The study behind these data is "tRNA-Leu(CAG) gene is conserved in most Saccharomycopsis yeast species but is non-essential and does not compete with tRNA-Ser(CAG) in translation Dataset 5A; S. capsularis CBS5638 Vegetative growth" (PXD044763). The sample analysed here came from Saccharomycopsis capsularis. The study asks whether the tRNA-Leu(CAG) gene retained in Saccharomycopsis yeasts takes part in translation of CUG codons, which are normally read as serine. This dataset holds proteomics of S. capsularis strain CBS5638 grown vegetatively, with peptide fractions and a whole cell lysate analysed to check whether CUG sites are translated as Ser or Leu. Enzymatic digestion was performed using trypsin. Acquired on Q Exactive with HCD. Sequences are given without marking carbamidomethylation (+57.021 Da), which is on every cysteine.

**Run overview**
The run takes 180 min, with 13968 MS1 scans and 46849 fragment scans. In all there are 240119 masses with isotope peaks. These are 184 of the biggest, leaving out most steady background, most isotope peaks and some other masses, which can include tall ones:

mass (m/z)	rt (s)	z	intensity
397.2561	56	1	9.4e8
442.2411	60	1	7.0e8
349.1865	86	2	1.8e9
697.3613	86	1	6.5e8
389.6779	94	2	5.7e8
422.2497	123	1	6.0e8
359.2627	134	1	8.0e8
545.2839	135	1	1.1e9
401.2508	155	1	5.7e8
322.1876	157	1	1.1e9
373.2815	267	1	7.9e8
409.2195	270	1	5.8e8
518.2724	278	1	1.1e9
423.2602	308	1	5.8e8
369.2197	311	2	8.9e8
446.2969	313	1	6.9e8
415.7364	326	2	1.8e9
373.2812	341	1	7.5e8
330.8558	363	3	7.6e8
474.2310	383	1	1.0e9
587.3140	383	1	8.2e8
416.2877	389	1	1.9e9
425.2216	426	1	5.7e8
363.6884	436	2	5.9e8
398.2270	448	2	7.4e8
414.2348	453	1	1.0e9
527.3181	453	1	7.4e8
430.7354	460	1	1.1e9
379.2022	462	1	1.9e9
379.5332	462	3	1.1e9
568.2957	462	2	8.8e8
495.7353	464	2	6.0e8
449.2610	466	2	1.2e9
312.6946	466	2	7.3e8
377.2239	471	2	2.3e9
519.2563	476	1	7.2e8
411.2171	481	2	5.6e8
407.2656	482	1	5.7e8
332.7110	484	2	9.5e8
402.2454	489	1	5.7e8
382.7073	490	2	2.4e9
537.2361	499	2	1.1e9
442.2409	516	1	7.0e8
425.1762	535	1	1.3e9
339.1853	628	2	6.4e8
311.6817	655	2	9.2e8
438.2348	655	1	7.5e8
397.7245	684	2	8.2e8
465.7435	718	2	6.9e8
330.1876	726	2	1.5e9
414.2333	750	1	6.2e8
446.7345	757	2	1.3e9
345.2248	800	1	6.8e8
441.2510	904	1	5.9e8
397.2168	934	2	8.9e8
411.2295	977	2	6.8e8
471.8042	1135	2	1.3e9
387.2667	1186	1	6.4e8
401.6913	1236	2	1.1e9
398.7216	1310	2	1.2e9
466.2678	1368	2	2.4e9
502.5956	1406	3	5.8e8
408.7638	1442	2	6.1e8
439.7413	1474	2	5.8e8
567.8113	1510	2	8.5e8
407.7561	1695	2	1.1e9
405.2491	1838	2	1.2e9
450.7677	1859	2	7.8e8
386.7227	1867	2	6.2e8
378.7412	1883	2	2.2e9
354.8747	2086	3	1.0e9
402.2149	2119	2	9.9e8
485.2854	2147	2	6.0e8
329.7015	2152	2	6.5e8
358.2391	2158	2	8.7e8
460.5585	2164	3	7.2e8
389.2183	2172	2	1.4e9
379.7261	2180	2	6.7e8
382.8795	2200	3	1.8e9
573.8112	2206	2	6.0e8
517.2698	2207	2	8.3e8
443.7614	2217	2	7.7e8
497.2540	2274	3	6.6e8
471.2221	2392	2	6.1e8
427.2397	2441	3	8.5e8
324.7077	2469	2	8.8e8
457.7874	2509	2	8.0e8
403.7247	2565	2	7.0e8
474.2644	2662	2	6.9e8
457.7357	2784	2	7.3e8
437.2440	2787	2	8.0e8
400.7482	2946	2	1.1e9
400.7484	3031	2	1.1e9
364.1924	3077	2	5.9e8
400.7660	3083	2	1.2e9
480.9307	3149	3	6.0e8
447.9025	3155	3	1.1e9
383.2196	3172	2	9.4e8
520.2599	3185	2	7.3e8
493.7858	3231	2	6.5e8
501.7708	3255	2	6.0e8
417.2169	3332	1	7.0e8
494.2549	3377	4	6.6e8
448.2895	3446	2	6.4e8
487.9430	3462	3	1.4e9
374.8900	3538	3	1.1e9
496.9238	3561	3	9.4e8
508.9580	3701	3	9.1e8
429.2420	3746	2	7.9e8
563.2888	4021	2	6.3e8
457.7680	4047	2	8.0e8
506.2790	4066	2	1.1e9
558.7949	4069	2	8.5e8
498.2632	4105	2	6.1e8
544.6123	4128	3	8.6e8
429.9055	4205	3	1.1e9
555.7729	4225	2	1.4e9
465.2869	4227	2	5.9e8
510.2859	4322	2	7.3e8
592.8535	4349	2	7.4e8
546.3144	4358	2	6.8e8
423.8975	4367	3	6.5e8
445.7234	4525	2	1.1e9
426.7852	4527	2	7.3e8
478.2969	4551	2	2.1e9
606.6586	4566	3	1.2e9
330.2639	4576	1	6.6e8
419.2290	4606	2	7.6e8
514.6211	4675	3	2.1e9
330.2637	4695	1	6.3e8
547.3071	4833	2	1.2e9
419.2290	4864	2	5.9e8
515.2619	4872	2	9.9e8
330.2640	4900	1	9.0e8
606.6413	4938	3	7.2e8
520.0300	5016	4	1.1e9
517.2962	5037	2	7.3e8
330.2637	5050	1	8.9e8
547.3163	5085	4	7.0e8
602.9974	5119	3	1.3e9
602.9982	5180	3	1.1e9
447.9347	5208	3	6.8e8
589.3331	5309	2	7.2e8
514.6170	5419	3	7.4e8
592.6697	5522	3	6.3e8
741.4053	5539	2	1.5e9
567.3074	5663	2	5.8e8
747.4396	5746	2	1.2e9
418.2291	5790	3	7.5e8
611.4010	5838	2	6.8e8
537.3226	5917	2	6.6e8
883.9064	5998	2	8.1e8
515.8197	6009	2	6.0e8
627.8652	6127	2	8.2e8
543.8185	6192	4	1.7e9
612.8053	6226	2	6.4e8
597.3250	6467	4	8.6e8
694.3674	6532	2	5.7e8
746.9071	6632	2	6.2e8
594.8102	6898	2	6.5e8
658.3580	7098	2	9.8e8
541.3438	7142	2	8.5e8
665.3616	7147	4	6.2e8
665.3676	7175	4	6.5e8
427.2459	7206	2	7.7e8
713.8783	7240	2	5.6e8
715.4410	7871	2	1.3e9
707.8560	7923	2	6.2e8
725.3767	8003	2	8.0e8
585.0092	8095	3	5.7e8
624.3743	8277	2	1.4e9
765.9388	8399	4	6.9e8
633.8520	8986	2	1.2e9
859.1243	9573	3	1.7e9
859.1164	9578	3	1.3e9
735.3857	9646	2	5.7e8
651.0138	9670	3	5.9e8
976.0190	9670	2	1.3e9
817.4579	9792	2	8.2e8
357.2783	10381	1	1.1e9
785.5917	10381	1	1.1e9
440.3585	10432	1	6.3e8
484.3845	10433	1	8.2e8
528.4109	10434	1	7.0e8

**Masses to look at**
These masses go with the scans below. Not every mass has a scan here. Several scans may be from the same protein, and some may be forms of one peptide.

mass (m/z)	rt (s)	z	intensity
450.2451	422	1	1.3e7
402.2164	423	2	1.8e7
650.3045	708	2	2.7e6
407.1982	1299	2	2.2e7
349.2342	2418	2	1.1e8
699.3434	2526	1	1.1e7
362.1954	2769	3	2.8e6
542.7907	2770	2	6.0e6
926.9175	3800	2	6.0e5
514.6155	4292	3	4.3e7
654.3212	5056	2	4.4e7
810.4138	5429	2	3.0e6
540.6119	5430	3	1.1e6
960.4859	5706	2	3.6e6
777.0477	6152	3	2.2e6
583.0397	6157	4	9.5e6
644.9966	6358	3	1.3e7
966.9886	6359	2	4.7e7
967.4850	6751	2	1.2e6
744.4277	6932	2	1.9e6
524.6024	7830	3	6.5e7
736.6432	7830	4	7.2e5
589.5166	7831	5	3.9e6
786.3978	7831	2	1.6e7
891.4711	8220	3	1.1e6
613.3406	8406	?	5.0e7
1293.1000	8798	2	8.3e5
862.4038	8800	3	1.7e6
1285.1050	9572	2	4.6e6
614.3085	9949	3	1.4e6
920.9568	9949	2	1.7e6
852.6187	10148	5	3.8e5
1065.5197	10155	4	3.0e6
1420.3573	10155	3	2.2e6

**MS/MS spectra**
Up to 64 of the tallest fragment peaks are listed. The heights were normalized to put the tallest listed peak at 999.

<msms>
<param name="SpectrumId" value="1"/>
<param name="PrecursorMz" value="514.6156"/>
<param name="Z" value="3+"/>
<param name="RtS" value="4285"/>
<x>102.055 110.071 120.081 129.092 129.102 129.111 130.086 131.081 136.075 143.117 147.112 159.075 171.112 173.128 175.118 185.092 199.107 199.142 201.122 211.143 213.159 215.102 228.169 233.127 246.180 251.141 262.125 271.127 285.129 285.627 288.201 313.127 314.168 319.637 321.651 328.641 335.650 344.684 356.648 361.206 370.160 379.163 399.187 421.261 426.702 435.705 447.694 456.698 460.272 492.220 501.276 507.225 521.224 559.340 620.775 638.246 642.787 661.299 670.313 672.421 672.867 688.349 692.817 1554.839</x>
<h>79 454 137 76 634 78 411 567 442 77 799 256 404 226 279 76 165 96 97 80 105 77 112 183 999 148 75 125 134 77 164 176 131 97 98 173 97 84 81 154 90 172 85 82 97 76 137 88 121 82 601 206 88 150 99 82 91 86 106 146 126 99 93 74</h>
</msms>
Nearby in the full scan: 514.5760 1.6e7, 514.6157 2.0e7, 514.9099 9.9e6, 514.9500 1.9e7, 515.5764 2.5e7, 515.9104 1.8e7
Annotation: no ion series assigned
ID: no peptide assigned

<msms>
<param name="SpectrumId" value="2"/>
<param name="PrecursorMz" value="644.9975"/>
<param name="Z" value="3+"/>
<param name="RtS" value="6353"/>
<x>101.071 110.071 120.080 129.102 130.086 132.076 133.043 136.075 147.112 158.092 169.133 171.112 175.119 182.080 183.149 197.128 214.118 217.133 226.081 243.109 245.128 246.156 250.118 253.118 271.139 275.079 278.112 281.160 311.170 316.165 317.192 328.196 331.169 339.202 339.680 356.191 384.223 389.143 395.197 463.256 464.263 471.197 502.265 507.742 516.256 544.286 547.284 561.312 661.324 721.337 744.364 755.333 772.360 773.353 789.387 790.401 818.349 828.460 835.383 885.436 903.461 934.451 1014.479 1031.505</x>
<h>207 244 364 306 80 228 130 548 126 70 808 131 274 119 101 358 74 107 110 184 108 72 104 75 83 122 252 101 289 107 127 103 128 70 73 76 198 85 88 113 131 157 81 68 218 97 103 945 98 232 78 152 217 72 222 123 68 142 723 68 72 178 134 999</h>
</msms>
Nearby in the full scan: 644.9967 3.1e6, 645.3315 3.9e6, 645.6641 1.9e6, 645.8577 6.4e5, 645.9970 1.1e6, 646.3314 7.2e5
Annotation: 101.071 imm. Q; 120.080 imm. F; 133.043 imm. C(cam); 136.075 imm. Y; 158.092 y1-NH3; 169.133 internal PV-CO; 171.112 b2; 175.119 y1; 197.128 internal PV; 214.118 internal VN; 217.133 internal PF-CO; 243.109 internal NQ; 245.128 internal PF; 246.156 y2; 250.118 internal NY-CO; 271.139 internal GVN; 275.079 internal NC; 278.112 internal NY; 281.160 y5 2+; 311.170 internal PVN; 316.165 internal PFA; 317.192 y3; 339.202 internal QIP; 356.191 internal NQI; 384.223 b4; 464.263 y4; 471.197 internal PVNC; 507.742 y9-NH3 2+; 516.256 y9 2+; 544.286 y5-NH3; 547.284 b5; 561.312 y5; 661.324 b6; 721.337 y6; 772.360 b7-NH3; 789.387 b7; 818.349 y7-NH3; 835.383 y7; 885.436 b8-NH3; 934.451 y8; 1014.479 y9-NH3; 1031.505 y9
ID: LGVNYNQIPVNCPFAAR [0.99]

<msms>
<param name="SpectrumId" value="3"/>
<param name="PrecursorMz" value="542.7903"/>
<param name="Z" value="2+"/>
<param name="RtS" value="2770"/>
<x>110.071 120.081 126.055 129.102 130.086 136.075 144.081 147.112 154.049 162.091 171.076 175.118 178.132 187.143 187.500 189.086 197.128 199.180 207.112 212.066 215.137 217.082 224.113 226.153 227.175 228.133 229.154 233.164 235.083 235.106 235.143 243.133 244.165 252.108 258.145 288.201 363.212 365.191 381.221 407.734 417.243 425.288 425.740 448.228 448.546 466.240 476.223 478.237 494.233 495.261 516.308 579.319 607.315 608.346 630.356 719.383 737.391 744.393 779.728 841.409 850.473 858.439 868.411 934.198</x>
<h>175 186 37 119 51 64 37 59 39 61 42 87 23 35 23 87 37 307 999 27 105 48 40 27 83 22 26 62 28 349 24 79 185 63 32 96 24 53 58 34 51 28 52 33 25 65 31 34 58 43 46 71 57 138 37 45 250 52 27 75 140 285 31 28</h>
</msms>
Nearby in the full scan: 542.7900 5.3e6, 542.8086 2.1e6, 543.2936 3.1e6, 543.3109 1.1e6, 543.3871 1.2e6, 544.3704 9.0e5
Annotation: 110.071 imm. H; 120.081 imm. F; 129.102 y1-H2O; 130.086 y1-NH3; 147.112 y1; 207.112 a2; 215.137 internal IE-CO; 224.113 internal NH-CO; 226.153 y2-H2O; 228.133 internal LN; 235.106 b2; 243.133 internal IE; 244.165 y2; 252.108 internal NH; 363.212 y3-H2O; 365.191 internal LNH; 381.221 y3; 425.740 y7 2+; 478.237 y4-NH3; 494.233 internal ELNH; 495.261 y4; 608.346 y5; 719.383 y6-H2O; 737.391 y6; 841.409 b7; 850.473 y7
ID: SFIELNHPK [0.99]

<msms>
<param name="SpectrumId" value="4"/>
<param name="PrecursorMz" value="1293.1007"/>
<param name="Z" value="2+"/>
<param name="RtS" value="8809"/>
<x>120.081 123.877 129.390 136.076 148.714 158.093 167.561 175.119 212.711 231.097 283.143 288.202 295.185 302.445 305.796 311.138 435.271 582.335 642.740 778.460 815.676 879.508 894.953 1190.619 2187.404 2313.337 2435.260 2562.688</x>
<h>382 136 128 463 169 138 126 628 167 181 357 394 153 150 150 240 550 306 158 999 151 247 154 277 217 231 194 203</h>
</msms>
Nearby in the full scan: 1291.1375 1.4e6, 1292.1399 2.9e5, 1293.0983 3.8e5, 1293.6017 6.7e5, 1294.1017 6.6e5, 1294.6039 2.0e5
Annotation: 120.081 imm. F; 136.076 imm. Y; 158.093 y1-NH3; 175.119 y1; 231.097 internal TE; 283.143 a2; 288.202 y2; 311.138 b2; 435.271 y3; 582.335 y4; 778.460 y6; 879.508 y7
ID: FYTEEGNYDLVM(+15.99)NNTPVFFIR [0.90]

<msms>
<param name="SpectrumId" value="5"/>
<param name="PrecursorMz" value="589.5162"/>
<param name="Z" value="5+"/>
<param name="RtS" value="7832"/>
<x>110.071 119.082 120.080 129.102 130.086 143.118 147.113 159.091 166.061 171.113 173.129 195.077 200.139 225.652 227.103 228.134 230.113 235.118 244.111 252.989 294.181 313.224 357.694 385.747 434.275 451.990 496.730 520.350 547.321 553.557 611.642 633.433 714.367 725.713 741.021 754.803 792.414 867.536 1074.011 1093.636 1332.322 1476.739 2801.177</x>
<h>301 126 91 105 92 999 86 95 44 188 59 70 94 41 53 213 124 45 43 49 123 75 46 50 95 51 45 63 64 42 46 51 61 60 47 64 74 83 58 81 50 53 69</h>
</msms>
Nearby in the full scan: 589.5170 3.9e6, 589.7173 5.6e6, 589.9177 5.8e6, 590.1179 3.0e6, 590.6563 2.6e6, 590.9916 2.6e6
Annotation: 110.071 imm. H; 120.080 imm. F; 129.102 y1-H2O; 130.086 y1-NH3; 143.118 a2; 147.113 y1; 159.091 imm. W; 171.113 b2; 200.139 a3; 227.103 internal PE; 228.134 b3; 230.113 internal TQ; 235.118 internal PH; 294.181 y2; 385.747 y6 2+; 434.275 y7 2+; 520.350 y4; 547.321 y9 2+; 633.433 y5; 867.536 y7; 1093.636 y9
ID: GLGITQSLGWVHYETHAPEPHILLFK [0.90]

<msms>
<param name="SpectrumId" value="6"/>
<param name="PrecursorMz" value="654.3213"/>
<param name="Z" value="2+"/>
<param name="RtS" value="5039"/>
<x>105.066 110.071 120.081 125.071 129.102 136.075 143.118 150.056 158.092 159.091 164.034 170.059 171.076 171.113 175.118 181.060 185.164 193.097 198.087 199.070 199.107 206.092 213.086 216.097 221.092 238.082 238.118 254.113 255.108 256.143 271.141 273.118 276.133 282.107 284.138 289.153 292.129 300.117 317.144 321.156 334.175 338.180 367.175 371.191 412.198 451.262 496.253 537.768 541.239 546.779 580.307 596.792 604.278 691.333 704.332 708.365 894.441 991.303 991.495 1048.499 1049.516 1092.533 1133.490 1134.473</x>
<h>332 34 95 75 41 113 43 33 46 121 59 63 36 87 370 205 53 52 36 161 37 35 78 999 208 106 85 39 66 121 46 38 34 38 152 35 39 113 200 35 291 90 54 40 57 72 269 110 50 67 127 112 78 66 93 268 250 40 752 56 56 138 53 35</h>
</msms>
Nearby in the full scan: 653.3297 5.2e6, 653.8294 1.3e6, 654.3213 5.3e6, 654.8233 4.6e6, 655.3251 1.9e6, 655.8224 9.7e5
Annotation: 136.075 imm. Y; 158.092 y1-NH3; 159.091 imm. W; 171.113 internal TP-CO; 175.118 y1; 198.087 b2-H2O; 199.070 b2-NH3; 199.107 internal TP; 216.097 b2; 256.143 internal PW-CO; 284.138 internal PW; 289.153 a3; 300.117 b3-NH3; 317.144 b3; 321.156 y2-NH3; 338.180 y2; 371.191 internal QEI; 412.198 internal PWQ; 451.262 y3; 496.253 y7 2+; 537.768 y8-H2O 2+; 541.239 internal PWQE; 546.779 y8 2+; 580.307 y4; 691.333 y5-NH3; 708.365 y5; 894.441 y6; 991.495 y7; 1092.533 y8
ID: SQTPWQEIYR [0.99]

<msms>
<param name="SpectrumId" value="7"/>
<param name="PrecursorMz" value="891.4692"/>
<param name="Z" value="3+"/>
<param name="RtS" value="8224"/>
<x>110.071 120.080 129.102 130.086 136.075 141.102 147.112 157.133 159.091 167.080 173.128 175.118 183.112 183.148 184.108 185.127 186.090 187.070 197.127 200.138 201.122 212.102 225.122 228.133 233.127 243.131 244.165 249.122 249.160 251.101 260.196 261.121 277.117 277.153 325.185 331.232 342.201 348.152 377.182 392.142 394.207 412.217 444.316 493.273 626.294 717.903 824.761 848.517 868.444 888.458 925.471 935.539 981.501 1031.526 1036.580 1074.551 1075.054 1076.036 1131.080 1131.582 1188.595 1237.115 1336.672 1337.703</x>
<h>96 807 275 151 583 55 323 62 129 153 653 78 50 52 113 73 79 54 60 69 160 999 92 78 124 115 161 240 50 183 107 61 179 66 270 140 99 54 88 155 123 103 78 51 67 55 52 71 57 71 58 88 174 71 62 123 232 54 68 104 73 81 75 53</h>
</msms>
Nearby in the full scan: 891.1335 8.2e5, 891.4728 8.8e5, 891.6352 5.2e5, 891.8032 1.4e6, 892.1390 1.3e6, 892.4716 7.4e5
Annotation: 129.102 y1-H2O; 130.086 y1-NH3; 136.075 imm. Y; 147.112 y1; 159.091 imm. W; 173.128 a2; 183.112 b2-H2O; 201.122 b2; 260.196 y2; 325.185 internal IPN; 331.232 y3; 394.207 b4-H2O; 412.217 b4; 824.761 y23 3+; 848.517 y8; 888.458 y17 2+; 935.539 y9; 981.501 y18 2+; 1074.551 y20 2+; 1075.054 y20 2+ iso1; 1131.080 y21 2+; 1131.582 y21 2+ iso1
ID: SIPNLSVWRPADGNETSAAYLVALK [0.90]

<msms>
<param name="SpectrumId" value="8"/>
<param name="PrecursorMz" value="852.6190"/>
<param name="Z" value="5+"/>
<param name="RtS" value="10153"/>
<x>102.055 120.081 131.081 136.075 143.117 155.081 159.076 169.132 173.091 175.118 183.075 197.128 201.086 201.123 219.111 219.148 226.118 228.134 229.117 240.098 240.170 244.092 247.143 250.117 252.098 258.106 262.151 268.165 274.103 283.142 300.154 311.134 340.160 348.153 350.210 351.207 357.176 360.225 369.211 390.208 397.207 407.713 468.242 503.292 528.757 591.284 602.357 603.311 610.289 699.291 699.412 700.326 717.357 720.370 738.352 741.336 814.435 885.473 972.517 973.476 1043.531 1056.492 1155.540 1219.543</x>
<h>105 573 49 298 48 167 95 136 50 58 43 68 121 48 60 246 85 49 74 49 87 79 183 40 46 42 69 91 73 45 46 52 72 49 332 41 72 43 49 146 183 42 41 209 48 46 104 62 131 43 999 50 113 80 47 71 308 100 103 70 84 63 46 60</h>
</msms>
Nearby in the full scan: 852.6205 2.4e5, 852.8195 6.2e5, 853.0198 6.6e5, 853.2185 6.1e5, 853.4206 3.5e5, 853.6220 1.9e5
Annotation: 102.055 imm. E; 120.081 imm. F; 131.081 internal AS-CO; 136.075 imm. Y; 155.081 internal PG; 159.076 internal AS; 169.132 internal VP-CO; 173.091 internal AE-CO; 175.118 y1; 183.075 internal AE-H2O; 197.128 internal VP; 201.086 internal AE; 201.123 internal TV; 219.111 internal FA; 219.148 a2; 226.118 internal PQ; 228.134 internal LN; 229.117 internal EV; 240.098 internal EQ-H2O; 244.092 internal NE; 247.143 b2; 258.106 internal EQ; 262.151 y2; 268.165 internal PGI; 274.103 internal SAD; 300.154 internal AEV; 340.160 internal NPQ; 348.153 internal FAE; 350.210 y6 2+; 357.176 internal LNE; 360.225 b3; 390.208 y3; 397.207 internal PGIE; 468.242 internal PGIEA; 503.292 y4; 602.357 y5; 603.311 b5; 699.412 y6; 700.326 b6-NH3; 717.357 b6; 720.370 y14 2+; 814.435 y7; 885.473 y8; 972.517 y9; 1043.531 y10; 1056.492 b9; 1155.540 y11-NH3
ID: FVLNENPQNYFAEVEQAAFSPSHTVPGIEASADPVLQSR [0.90]

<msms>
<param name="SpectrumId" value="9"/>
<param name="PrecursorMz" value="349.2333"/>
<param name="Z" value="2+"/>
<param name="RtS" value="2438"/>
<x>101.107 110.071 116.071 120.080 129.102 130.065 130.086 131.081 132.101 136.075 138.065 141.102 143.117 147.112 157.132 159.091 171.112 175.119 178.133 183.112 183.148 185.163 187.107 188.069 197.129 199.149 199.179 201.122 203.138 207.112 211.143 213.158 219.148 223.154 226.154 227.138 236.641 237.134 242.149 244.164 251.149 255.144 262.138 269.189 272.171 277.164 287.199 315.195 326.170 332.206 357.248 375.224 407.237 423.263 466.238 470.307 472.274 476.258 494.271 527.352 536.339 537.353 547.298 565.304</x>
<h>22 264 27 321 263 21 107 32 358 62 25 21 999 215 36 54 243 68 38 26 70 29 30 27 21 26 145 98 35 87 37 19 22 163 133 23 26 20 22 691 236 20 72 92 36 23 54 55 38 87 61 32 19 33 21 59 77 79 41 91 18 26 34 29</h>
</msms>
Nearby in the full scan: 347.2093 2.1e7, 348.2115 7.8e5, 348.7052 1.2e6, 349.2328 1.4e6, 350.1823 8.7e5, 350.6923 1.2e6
Annotation: 101.107 imm. K; 129.102 y1-H2O; 130.086 y1-NH3; 143.117 a2; 147.112 y1; 171.112 b2; 226.154 y2-H2O; 227.138 y2-NH3; 242.149 b3; 244.164 y2; 357.248 y3; 527.352 y5
ID: GIAVIPK [0.90]

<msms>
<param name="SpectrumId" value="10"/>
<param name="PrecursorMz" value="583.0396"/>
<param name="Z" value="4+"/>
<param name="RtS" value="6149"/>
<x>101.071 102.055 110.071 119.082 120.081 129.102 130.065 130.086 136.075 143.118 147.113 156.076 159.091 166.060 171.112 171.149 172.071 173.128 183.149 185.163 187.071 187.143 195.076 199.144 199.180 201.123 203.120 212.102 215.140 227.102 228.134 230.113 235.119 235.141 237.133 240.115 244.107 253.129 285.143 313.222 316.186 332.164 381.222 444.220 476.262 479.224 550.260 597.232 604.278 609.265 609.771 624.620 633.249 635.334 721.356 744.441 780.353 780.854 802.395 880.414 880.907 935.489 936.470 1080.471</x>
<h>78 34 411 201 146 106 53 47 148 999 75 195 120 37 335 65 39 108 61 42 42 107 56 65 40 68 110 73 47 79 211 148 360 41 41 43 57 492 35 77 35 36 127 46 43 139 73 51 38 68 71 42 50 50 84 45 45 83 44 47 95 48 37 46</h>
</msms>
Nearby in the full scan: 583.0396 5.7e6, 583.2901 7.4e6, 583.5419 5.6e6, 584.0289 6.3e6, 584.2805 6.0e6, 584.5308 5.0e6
Relative to scan 5, this peptide measures about 614.42 Da lighter. Shared peaks include scan 5's b2 and b3. Moved by the same mass, divided by the ion's charge: that scan's y9 to 479.224 (y4 here), y9 2+ to 240.115 (y4 2+ here).
Annotation: 101.071 imm. Q; 102.055 imm. E; 110.071 imm. H; 136.075 imm. Y; 143.118 a2; 156.076 y1; 159.091 imm. W; 171.112 b2; 173.128 internal SL-CO; 187.143 internal IT-CO; 201.123 internal SL; 212.102 internal TQ-H2O; 215.140 internal IT; 227.102 internal PE; 228.134 b3; 230.113 internal TQ; 235.119 y2-H2O; 237.133 internal VH; 240.115 y4 2+; 244.107 internal GW; 253.129 y2; 444.220 internal SLGW; 479.224 y4; 550.260 y5; 609.265 y10 2+; 609.771 y10 2+ iso1; 780.353 y13 2+; 780.854 y13 2+ iso1; 880.414 y15 2+; 1080.471 y9
ID: GLGITQSLGWVHYETHAPEPH [0.99]

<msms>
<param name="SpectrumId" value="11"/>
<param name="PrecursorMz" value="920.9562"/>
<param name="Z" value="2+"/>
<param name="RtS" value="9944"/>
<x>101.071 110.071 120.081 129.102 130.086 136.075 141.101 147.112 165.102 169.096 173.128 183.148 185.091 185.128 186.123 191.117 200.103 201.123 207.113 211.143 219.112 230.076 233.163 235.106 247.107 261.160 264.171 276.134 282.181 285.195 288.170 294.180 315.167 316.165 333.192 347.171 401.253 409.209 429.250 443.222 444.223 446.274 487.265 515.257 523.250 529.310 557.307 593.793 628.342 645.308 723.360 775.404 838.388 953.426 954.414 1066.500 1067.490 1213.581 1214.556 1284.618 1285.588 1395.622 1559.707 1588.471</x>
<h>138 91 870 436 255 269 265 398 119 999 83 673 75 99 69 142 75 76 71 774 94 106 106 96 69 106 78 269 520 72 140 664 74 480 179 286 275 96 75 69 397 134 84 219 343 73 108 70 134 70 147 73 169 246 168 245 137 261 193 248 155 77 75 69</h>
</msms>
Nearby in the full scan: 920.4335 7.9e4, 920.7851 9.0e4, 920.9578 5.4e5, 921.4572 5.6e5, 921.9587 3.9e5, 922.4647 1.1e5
Annotation: 101.071 imm. Q; 120.081 imm. F; 129.102 y1-H2O; 130.086 y1-NH3; 141.101 internal PA-CO; 147.112 y1; 169.096 internal PA; 173.128 internal SI-CO; 183.148 a2; 191.117 internal AF-CO; 200.103 internal QA; 201.123 internal SI; 211.143 b2; 219.112 internal AF; 230.076 internal ND; 233.163 internal FI-CO; 261.160 internal FI; 264.171 b3-H2O; 276.134 internal FQ; 282.181 b3; 294.180 y2; 315.167 internal SIN; 316.165 internal PAF; 347.171 internal AFQ; 401.253 a4; 409.209 y3; 429.250 b4; 444.223 internal PAFQ; 515.257 internal PAFQA; 523.250 y4; 529.310 a5; 557.307 b5; 628.342 b6; 723.360 y6; 775.404 b7; 838.388 y7; 953.426 y8; 1066.500 y9; 1213.581 y10; 1284.618 y11; 1395.622 y12-NH3
ID: LPAFQAFIDDSINDFK [0.99]

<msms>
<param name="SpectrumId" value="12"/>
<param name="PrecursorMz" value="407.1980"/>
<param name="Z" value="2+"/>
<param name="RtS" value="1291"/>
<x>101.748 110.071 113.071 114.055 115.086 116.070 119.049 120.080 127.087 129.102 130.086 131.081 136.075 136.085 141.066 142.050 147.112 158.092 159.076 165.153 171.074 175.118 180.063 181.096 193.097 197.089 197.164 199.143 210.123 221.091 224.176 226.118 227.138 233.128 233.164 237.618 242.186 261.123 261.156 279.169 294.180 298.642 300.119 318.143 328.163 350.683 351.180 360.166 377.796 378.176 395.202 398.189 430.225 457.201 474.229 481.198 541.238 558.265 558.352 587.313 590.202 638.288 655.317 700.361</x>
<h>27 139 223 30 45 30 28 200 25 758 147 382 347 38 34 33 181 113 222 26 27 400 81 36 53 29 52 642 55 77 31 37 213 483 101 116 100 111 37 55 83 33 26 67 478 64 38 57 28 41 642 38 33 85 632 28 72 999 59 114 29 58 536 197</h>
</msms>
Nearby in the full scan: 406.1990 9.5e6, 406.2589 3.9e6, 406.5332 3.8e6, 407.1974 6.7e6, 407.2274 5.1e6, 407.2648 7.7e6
Annotation: 131.081 a2; 136.075 imm. Y; 141.066 b2-H2O; 158.092 y1-NH3; 159.076 b2; 175.118 y1; 193.097 internal YG-CO; 221.091 internal YG; 233.128 internal PY-CO; 261.123 internal PY; 318.143 internal PYG; 328.163 y5 2+; 378.176 y3-NH3; 395.202 y3; 398.189 prec-H2O 2+; 541.238 y4-NH3; 558.265 y4; 638.288 y5-NH3; 655.317 y5
ID: GTPYGYR [0.50]

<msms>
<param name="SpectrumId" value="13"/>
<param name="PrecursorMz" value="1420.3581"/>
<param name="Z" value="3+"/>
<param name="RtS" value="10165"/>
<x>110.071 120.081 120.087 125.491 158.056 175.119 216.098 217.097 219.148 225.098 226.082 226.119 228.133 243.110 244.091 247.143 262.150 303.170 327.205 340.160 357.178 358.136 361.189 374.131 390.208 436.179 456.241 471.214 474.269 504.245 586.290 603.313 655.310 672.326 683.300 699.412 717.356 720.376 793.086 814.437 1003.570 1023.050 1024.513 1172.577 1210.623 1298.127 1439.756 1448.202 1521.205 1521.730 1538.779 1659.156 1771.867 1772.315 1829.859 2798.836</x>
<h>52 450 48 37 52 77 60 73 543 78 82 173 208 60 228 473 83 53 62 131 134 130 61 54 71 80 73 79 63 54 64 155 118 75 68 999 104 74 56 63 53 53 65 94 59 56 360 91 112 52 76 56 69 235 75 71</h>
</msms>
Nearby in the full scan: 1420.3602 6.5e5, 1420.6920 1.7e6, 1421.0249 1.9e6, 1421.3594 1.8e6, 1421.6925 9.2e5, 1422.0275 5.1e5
Same neutral mass as scan 8, at another charge and at about the same time. Recurring here: scan 8's b5, b6, y1, y2, y3, y6, y7 and y14 2+.
Annotation: 110.071 imm. H; 120.081 imm. F; 175.119 y1; 216.098 internal QS; 219.148 a2; 225.098 internal SH; 226.082 internal NE-H2O; 226.119 internal PQ; 228.133 internal LN; 243.110 internal QN; 244.091 internal NE; 247.143 b2; 262.150 y2; 340.160 internal NPQ; 357.178 internal LNE; 358.136 internal NEN; 390.208 y3; 456.241 internal VLNE; 474.269 b4; 586.290 b5-NH3; 603.313 b5; 699.412 y6; 717.356 b6; 720.376 y14 2+; 814.437 y7; 1024.513 y20 2+; 1172.577 y11; 1439.756 y14; 1771.867 y33 2+; 1772.315 b33-NH3 2+
ID: FVLNENPQNYFAEVEQAAFSPSHTVPGIEASADPVLQSR [0.90]

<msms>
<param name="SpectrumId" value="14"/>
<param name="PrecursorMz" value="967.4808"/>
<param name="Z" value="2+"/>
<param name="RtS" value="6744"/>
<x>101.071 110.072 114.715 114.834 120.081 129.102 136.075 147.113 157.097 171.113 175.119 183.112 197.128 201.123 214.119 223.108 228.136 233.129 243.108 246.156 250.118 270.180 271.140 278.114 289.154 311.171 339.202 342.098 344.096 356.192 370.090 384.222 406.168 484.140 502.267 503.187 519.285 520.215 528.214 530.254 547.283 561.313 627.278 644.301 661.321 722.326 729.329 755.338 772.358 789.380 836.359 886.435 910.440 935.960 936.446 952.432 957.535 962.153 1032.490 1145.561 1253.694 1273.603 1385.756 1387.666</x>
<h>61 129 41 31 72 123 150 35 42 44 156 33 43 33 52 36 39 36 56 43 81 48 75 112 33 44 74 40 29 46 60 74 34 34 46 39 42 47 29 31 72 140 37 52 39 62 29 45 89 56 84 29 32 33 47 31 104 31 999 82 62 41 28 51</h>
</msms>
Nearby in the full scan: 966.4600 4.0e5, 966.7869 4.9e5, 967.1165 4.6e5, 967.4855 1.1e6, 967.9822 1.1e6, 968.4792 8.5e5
Against scan 2, the neutral mass is about 0.98 Da heavier. Shared peaks include scan 2's b2, b4, b5, b6, b7, y1, y2 and y5. Moved by the same mass: scan 2's y7 to 836.359, y9 to 1032.490.
Annotation: 101.071 imm. Q; 120.081 imm. F; 129.102 internal GV-CO; 136.075 imm. Y; 157.097 internal GV; 171.113 b2; 175.119 y1; 197.128 internal PV; 214.119 internal VN; 243.108 internal NQ; 246.156 y2; 250.118 internal NY-CO; 270.180 b3; 271.140 internal GVN; 278.114 internal NY; 339.202 internal QIP; 356.192 internal NQI; 384.222 b4; 406.168 internal YNQ; 520.215 internal NYNQ; 530.254 b5-NH3; 547.283 b5; 561.313 y5; 644.301 b6-NH3; 661.321 b6; 772.358 b7-NH3; 789.380 b7; 836.359 y7; 1032.490 y9; 1145.561 y10; 1387.666 y12
ID: LGVNYNQIPVN(+0.98)CPFAAR [0.95]

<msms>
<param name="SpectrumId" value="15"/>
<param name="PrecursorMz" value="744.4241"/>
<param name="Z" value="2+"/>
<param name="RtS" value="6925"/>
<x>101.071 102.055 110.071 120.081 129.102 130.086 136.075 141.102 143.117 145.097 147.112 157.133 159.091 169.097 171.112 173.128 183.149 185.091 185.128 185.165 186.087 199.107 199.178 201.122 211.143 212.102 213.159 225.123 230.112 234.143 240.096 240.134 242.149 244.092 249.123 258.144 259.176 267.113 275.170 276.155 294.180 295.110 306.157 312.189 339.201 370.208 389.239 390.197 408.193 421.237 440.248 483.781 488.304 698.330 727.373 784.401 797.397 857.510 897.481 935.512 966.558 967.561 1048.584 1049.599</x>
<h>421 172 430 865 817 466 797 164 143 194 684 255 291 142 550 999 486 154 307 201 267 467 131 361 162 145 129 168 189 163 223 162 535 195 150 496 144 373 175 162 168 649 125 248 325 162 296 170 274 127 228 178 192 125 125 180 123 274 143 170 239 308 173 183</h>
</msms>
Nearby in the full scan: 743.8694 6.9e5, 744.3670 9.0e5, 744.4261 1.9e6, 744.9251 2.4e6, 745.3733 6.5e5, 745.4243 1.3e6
Annotation: 101.071 imm. Q; 102.055 imm. E; 120.081 imm. F; 129.102 y1-H2O; 130.086 y1-NH3; 147.112 y1; 171.112 a2; 199.107 b2; 258.144 y2-H2O; 276.155 y2; 294.180 b3-H2O; 312.189 b3; 339.201 internal PLQ; 370.208 internal QLQ; 389.239 y3; 440.248 b4; 488.304 y4; 935.512 y8; 1048.584 y9
ID: TPLQLQTFAVLEK [0.99]

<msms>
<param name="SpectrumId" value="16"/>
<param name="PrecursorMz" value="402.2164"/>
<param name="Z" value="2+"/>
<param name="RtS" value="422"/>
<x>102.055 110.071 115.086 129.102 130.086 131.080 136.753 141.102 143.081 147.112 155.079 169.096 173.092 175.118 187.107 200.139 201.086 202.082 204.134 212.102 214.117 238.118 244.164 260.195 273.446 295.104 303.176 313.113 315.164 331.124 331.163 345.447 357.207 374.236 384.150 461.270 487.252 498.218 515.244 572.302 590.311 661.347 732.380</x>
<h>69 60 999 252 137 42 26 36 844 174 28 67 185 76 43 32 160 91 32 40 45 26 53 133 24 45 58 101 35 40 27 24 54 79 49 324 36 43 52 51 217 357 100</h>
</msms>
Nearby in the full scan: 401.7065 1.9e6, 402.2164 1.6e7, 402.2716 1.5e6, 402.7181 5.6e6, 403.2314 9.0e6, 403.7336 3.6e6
Annotation: 102.055 imm. E; 115.086 a2; 129.102 y1-H2O; 130.086 y1-NH3; 143.081 b2; 147.112 y1; 173.092 internal AE-CO; 201.086 internal AE; 202.082 internal SN; 214.117 b3; 260.195 y2; 313.113 internal ESN-H2O; 315.164 internal SNL; 331.124 internal ESN; 357.207 y3-NH3; 374.236 y3; 461.270 y4; 572.302 y5-H2O; 590.311 y5; 661.347 y6; 732.380 y7
ID: AAAESNLK [0.99]

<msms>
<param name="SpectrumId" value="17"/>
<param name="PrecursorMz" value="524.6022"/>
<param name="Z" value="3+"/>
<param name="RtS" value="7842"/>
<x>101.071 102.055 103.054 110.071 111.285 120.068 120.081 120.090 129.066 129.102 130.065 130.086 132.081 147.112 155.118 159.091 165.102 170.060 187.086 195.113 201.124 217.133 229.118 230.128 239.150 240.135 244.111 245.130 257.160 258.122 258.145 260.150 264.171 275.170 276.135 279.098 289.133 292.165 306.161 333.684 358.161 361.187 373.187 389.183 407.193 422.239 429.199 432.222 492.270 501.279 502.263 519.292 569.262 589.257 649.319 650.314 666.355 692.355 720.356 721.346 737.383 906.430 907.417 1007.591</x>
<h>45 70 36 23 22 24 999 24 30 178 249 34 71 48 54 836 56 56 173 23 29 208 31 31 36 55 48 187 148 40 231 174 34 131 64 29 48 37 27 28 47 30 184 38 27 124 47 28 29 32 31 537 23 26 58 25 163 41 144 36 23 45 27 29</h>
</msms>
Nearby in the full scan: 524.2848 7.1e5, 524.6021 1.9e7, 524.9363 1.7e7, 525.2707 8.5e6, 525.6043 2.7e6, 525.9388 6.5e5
Annotation: 101.071 imm. Q; 102.055 imm. E; 120.081 imm. F; 129.102 y1-H2O; 130.086 y1-NH3; 147.112 y1; 159.091 imm. W; 201.124 internal DL-CO; 217.133 internal FP-CO; 229.118 internal DL; 230.128 internal AW-CO; 245.130 internal FP; 257.160 y2-H2O; 258.122 internal AW; 258.145 y2-NH3; 260.150 y4 2+; 264.171 a2; 275.170 y2; 276.135 internal FQ; 279.098 internal YD; 292.165 b2; 333.684 y5 2+; 358.161 internal DLE; 373.187 internal PFQ; 389.183 b3-H2O; 407.193 b3; 422.239 y3; 429.199 internal DLEA; 501.279 y4-H2O; 502.263 b4-H2O; 519.292 y4; 649.319 b5; 666.355 y5; 692.355 a6; 720.356 b6; 906.430 b7
ID: KYDLEAWFPFQK [0.99]

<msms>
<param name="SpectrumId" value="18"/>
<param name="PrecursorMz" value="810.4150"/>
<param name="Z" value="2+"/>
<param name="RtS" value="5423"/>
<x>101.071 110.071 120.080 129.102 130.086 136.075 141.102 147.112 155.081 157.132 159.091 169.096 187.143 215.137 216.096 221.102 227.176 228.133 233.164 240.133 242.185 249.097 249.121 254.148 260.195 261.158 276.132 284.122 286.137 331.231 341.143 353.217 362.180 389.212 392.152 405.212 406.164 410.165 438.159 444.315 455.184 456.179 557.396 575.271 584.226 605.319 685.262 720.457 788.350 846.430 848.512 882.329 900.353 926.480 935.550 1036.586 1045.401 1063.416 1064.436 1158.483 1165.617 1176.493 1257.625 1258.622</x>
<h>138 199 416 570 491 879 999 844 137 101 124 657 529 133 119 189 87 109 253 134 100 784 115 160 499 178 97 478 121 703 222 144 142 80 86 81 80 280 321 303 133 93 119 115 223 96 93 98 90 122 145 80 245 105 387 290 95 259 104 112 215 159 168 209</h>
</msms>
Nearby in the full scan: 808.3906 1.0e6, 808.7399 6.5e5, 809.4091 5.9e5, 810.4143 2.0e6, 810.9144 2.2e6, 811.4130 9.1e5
Against scan 7, this peptide measures about 1052.57 Da lighter. The peaks in common include scan 7's y1, y2, y3, y8 and y9.
Annotation: 129.102 y1-H2O; 130.086 y1-NH3; 136.075 imm. Y; 141.102 a2; 147.112 y1; 169.096 b2; 242.185 y2-H2O; 260.195 y2; 284.122 b3; 331.231 y3; 341.143 b4; 438.159 b5-NH3; 455.184 b5; 584.226 b6; 848.512 y8; 935.550 y9; 1036.586 y10
ID: PADGNETSAAYLVALK [0.95]

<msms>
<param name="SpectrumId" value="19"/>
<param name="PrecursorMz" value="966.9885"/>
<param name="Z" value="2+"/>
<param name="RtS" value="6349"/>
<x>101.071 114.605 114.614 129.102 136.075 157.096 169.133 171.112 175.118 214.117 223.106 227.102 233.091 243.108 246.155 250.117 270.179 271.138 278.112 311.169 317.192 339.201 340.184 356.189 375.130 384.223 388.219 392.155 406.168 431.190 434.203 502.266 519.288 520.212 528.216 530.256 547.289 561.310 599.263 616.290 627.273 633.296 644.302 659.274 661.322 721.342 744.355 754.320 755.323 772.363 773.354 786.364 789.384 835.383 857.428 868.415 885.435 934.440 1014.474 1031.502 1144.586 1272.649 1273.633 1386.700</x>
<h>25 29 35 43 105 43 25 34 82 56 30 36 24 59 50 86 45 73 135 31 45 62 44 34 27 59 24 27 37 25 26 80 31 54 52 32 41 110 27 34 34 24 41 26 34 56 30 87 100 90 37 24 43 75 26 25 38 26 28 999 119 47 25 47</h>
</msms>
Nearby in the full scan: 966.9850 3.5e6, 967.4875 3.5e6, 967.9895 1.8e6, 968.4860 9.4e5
The same neutral mass as scan 2, in a different charge state and at about the same time. The peaks in common include that scan's y1, y2, y3, y5, y6, y7, y8 and y9.
Annotation: 101.071 imm. Q; 129.102 internal GV-CO; 136.075 imm. Y; 157.096 internal GV; 171.112 b2; 175.118 y1; 214.117 internal VN; 243.108 internal NQ; 246.155 y2; 250.117 internal NY-CO; 270.179 b3; 271.138 internal GVN; 278.112 internal NY; 311.169 internal PVN; 317.192 y3; 339.201 internal QIP; 356.189 internal NQI; 384.223 b4; 392.155 internal NYN; 406.168 internal YNQ; 434.203 internal GVNY; 519.288 a5; 520.212 internal NYNQ; 530.256 b5-NH3; 547.289 b5; 561.310 y5; 644.302 b6-NH3; 661.322 b6; 721.342 y6; 772.363 b7-NH3; 789.384 b7; 835.383 y7; 885.435 b8-NH3; 934.440 y8; 1014.474 y9-NH3; 1031.502 y9; 1144.586 y10; 1272.649 y11; 1386.700 y12
ID: LGVNYNQIPVNCPFAAR [0.99]

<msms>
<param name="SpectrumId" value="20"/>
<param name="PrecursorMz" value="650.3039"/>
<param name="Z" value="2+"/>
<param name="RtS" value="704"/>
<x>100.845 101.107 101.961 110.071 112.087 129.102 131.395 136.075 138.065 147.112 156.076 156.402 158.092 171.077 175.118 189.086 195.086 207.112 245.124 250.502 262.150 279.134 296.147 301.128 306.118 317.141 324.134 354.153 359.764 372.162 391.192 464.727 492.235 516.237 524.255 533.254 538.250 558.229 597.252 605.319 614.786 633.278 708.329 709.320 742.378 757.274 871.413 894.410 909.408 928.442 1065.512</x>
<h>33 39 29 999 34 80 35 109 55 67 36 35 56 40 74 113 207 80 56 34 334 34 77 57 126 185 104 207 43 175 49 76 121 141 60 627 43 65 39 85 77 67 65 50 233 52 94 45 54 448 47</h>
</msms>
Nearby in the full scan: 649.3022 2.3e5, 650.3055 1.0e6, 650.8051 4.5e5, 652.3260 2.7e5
Annotation: 110.071 imm. H; 112.087 imm. R-NH3; 136.075 imm. Y; 158.092 y1-NH3; 175.118 y1; 195.086 internal HG; 207.112 a2; 245.124 y2-NH3; 262.150 y2; 301.128 internal YH; 354.153 b3-H2O; 372.162 b3; 391.192 y3; 464.727 y8 2+; 492.235 y4; 524.255 y9-H2O 2+; 533.254 y9 2+; 558.229 b5; 605.319 y5; 614.786 y10 2+; 742.378 y6; 871.413 y7; 909.408 b8; 928.442 y8; 1065.512 y9
ID: AYHGEHLTESR [0.99]

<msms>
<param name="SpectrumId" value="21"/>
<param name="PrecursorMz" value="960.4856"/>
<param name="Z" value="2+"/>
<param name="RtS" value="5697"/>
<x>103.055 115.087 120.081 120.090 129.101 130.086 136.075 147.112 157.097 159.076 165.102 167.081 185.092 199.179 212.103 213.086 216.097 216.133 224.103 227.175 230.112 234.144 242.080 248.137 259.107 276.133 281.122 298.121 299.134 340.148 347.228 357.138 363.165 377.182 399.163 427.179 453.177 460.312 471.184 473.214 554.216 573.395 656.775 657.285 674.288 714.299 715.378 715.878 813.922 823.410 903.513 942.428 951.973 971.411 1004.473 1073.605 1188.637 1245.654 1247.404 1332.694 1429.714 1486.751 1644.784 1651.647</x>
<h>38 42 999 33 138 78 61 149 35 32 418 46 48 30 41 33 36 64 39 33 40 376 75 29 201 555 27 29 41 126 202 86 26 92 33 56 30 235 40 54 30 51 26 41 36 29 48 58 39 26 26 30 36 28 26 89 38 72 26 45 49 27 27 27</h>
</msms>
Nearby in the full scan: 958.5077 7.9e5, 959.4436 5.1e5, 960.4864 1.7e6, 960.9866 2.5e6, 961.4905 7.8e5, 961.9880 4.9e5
Annotation: 120.081 imm. F; 129.101 y1-H2O; 130.086 y1-NH3; 147.112 y1; 157.097 internal PS-CO; 159.076 internal TG; 167.081 internal PS-H2O; 185.092 internal PS; 199.179 internal IL-CO; 212.103 internal GGP; 216.097 internal TGG; 216.133 y2-H2O; 227.175 internal IL; 230.112 internal QT; 234.144 y2; 248.137 a2; 259.107 b2-NH3; 276.133 b2; 299.134 internal GGPS; 347.228 y3; 357.138 internal PSGD; 377.182 b3; 460.312 y4; 473.214 b5-H2O; 573.395 y5; 715.378 y14 2+; 715.878 y14 2+ iso1; 813.922 y17-H2O 2+; 903.513 y8; 942.428 b10-H2O; 951.973 prec-NH3 2+; 1188.637 y11; 1245.654 y12; 1332.694 y13
ID: FQTGGPSGDLGSNEILLSK [0.99]

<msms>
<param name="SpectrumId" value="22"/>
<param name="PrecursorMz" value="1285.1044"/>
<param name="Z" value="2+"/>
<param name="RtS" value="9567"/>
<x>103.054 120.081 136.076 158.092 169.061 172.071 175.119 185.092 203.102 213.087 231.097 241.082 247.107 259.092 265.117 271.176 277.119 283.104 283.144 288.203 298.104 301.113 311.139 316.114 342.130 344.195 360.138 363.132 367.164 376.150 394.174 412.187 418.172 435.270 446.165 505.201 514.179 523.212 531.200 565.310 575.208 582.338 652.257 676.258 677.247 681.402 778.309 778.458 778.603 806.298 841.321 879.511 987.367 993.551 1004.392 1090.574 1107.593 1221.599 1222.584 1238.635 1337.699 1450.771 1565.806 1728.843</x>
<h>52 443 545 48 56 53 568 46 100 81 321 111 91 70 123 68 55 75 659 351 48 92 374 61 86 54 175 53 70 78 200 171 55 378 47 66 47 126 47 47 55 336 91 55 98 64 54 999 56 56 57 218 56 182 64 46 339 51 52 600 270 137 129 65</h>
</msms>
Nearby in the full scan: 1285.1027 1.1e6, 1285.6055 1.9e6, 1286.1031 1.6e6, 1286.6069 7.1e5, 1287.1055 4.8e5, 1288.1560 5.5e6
Against scan 4, the neutral mass is about 15.99 Da lighter. The peaks in common include scan 4's b2, y1, y2, y3, y4, y6 and y7.
Annotation: 120.081 imm. F; 136.076 imm. Y; 158.092 y1-NH3; 172.071 internal GN; 175.119 y1; 203.102 internal TE-CO; 213.087 internal TE-H2O; 231.097 internal TE; 241.082 internal EE-H2O; 247.107 internal YT-H2O; 259.092 internal EE; 265.117 internal YT; 271.176 y2-NH3; 283.104 internal EGN-H2O; 283.144 a2; 288.203 y2; 298.104 internal EEG-H2O; 301.113 internal EGN; 311.139 b2; 316.114 internal EEG; 342.130 internal TEE-H2O; 344.195 internal PVF; 360.138 internal TEE; 394.174 b3-H2O; 412.187 b3; 435.270 y3; 523.212 b4-H2O; 565.310 y4-NH3; 582.338 y4; 652.257 b5-H2O; 681.402 y5; 778.458 y6; 841.321 b7; 879.511 y7; 987.367 b8-NH3; 993.551 y8; 1004.392 b8; 1090.574 y9-NH3; 1107.593 y9; 1221.599 y10-NH3; 1238.635 y10; 1337.699 y11; 1450.771 y12; 1565.806 y13
ID: FYTEEGNYDLVMNNTPVFFIR [0.99]

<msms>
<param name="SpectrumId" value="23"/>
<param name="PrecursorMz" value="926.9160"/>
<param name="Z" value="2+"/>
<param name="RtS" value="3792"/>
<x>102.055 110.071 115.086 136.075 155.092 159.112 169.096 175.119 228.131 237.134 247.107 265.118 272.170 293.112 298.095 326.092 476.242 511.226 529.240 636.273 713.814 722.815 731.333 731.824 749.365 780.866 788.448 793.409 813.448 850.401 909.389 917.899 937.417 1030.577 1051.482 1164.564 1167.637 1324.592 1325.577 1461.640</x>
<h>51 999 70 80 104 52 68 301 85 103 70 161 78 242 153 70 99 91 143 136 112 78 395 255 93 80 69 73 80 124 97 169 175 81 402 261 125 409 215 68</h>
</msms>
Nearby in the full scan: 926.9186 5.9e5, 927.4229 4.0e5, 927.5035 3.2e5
Annotation: 102.055 a1; 110.071 imm. H; 136.075 imm. Y; 175.119 y1; 237.134 internal VH; 265.118 a2; 293.112 b2; 298.095 internal HC; 476.242 y4; 511.226 b4-H2O; 529.240 b4; 636.273 y5; 722.815 y12-NH3 2+; 731.333 y12 2+; 749.365 y6; 780.866 y13 2+; 850.401 y7; 917.899 prec-H2O 2+; 1051.482 y9; 1164.564 y10; 1324.592 y11; 1461.640 y12
ID: EYVHCLNSTLCATER [0.99]

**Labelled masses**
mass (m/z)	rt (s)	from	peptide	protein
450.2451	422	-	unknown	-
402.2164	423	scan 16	AAAESNLK	Aldehyde dehydrogenase (NAD(P)(+)) (A0AAV5QTT3)
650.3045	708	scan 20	AYHGEHLTESR	Small ribosomal subunit protein uS4m (A0AAV5QWC8)
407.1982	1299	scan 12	GTPYGYR (uncertain)	Catalase (A0AAV5QE31), if the peptide is right
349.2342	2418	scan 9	GIAVIPK	Trifunctional aldehyde reductase/xylose reductase/glucose 1-dehydrogenase (NADP(+)) (A0AAV5QPM5)
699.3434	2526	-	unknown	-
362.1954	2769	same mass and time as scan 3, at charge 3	SFIELNHPK	Trifunctional aldehyde reductase/xylose reductase/glucose 1-dehydrogenase (NADP(+)) (A0AAV5QPM5)
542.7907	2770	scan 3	SFIELNHPK	Trifunctional aldehyde reductase/xylose reductase/glucose 1-dehydrogenase (NADP(+)) (A0AAV5QPM5)
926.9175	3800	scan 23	EYVHCLNSTLCATER	serine--tRNA ligase (A0AAV5QRX1)
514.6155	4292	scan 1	unknown	-
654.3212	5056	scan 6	SQTPWQEIYR	Dihydroxy-acid dehydratase (A0AAV5QU43)
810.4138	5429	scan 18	PADGNETSAAYLVALK	Transketolase (A0AAV5QIC9)
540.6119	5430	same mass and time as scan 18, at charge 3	PADGNETSAAYLVALK	Transketolase (A0AAV5QIC9)
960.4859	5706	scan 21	FQTGGPSGDLGSNEILLSK	NAD-specific glutamate dehydrogenase (A0AAV5QET8)
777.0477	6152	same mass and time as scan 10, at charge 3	GLGITQSLGWVHYETHAPEPH	Cyclin-dependent kinases regulatory subunit (A0AAV5QJW8)
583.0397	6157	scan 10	GLGITQSLGWVHYETHAPEPH	Cyclin-dependent kinases regulatory subunit (A0AAV5QJW8)
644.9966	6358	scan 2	LGVNYNQIPVNCPFAAR	Catalase (A0AAV5QE31)
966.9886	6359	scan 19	LGVNYNQIPVNCPFAAR	Catalase (A0AAV5QE31)
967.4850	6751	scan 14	LGVNYNQIPVN(+0.98)CPFAAR	Catalase (A0AAV5QE31)
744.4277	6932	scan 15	TPLQLQTFAVLEK	Small ribosomal subunit protein uS4m (A0AAV5QWC8)
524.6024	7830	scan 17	KYDLEAWFPFQK	serine--tRNA ligase (A0AAV5QRX1)
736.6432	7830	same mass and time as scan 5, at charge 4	GLGITQSLGWVHYETHAPEPHILLFK	Cyclin-dependent kinases regulatory subunit (A0AAV5QJW8)
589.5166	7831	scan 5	GLGITQSLGWVHYETHAPEPHILLFK	Cyclin-dependent kinases regulatory subunit (A0AAV5QJW8)
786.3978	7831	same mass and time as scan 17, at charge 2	KYDLEAWFPFQK	serine--tRNA ligase (A0AAV5QRX1)
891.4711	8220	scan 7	SIPNLSVWRPADGNETSAAYLVALK	Transketolase (A0AAV5QIC9)
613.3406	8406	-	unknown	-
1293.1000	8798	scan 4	FYTEEGNYDLVM(+15.99)NNTPVFFIR	Catalase (A0AAV5QE31)
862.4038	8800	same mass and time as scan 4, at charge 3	FYTEEGNYDLVM(+15.99)NNTPVFFIR	Catalase (A0AAV5QE31)
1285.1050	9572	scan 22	FYTEEGNYDLVMNNTPVFFIR	Catalase (A0AAV5QE31)
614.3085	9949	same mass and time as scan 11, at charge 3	LPAFQAFIDDSINDFK	V-type proton ATPase subunit D (A0AAV5QNI3)
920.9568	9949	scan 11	LPAFQAFIDDSINDFK	V-type proton ATPase subunit D (A0AAV5QNI3)
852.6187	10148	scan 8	FVLNENPQNYFAEVEQAAFSPSHTVPGIEASADPVLQSR	Catalase (A0AAV5QE31)
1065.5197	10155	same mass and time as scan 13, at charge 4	FVLNENPQNYFAEVEQAAFSPSHTVPGIEASADPVLQSR	Catalase (A0AAV5QE31)
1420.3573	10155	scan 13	FVLNENPQNYFAEVEQAAFSPSHTVPGIEASADPVLQSR	Catalase (A0AAV5QE31)

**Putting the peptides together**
- Scans 2, 4, 8, 13, 14, 19 and 22: 3 peptides of Catalase (DASC09_003310, A0AAV5QE31, Saccharomycopsis crataegensis). These scans cover residues 116-136, 296-334 and 346-362 of its 514 residues. Scan 12 may belong here too.
- Scans 3 and 9: 2 peptides of Trifunctional aldehyde reductase/xylose reductase/glucose 1-dehydrogenase (NADP(+)) (DASC09_041170, A0AAV5QPM5, Saccharomycopsis crataegensis). These scans cover residues 221-229 and 265-271 of its 319 residues.
- Scans 5 and 10: 2 peptides of Cyclin-dependent kinases regulatory subunit (DASC09_017630, A0AAV5QJW8, Saccharomycopsis crataegensis). These scans cover residues 71-96 of its 100 residues.
- Scans 7 and 18: 2 peptides of Transketolase (DASC09_018820, A0AAV5QIC9, Saccharomycopsis crataegensis). These scans cover residues 487-511 of its 675 residues.
- Scans 15 and 20: 2 peptides of Small ribosomal subunit protein uS4m (DASC09_061050, A0AAV5QWC8, Saccharomycopsis crataegensis). These scans cover residues 54-64 and 94-106 of its 474 residues.
- Scans 17 and 23: 2 peptides of serine--tRNA ligase (DASC09_045240, A0AAV5QRX1, Saccharomycopsis crataegensis). These scans cover residues 351-362 and 396-410 of its 462 residues.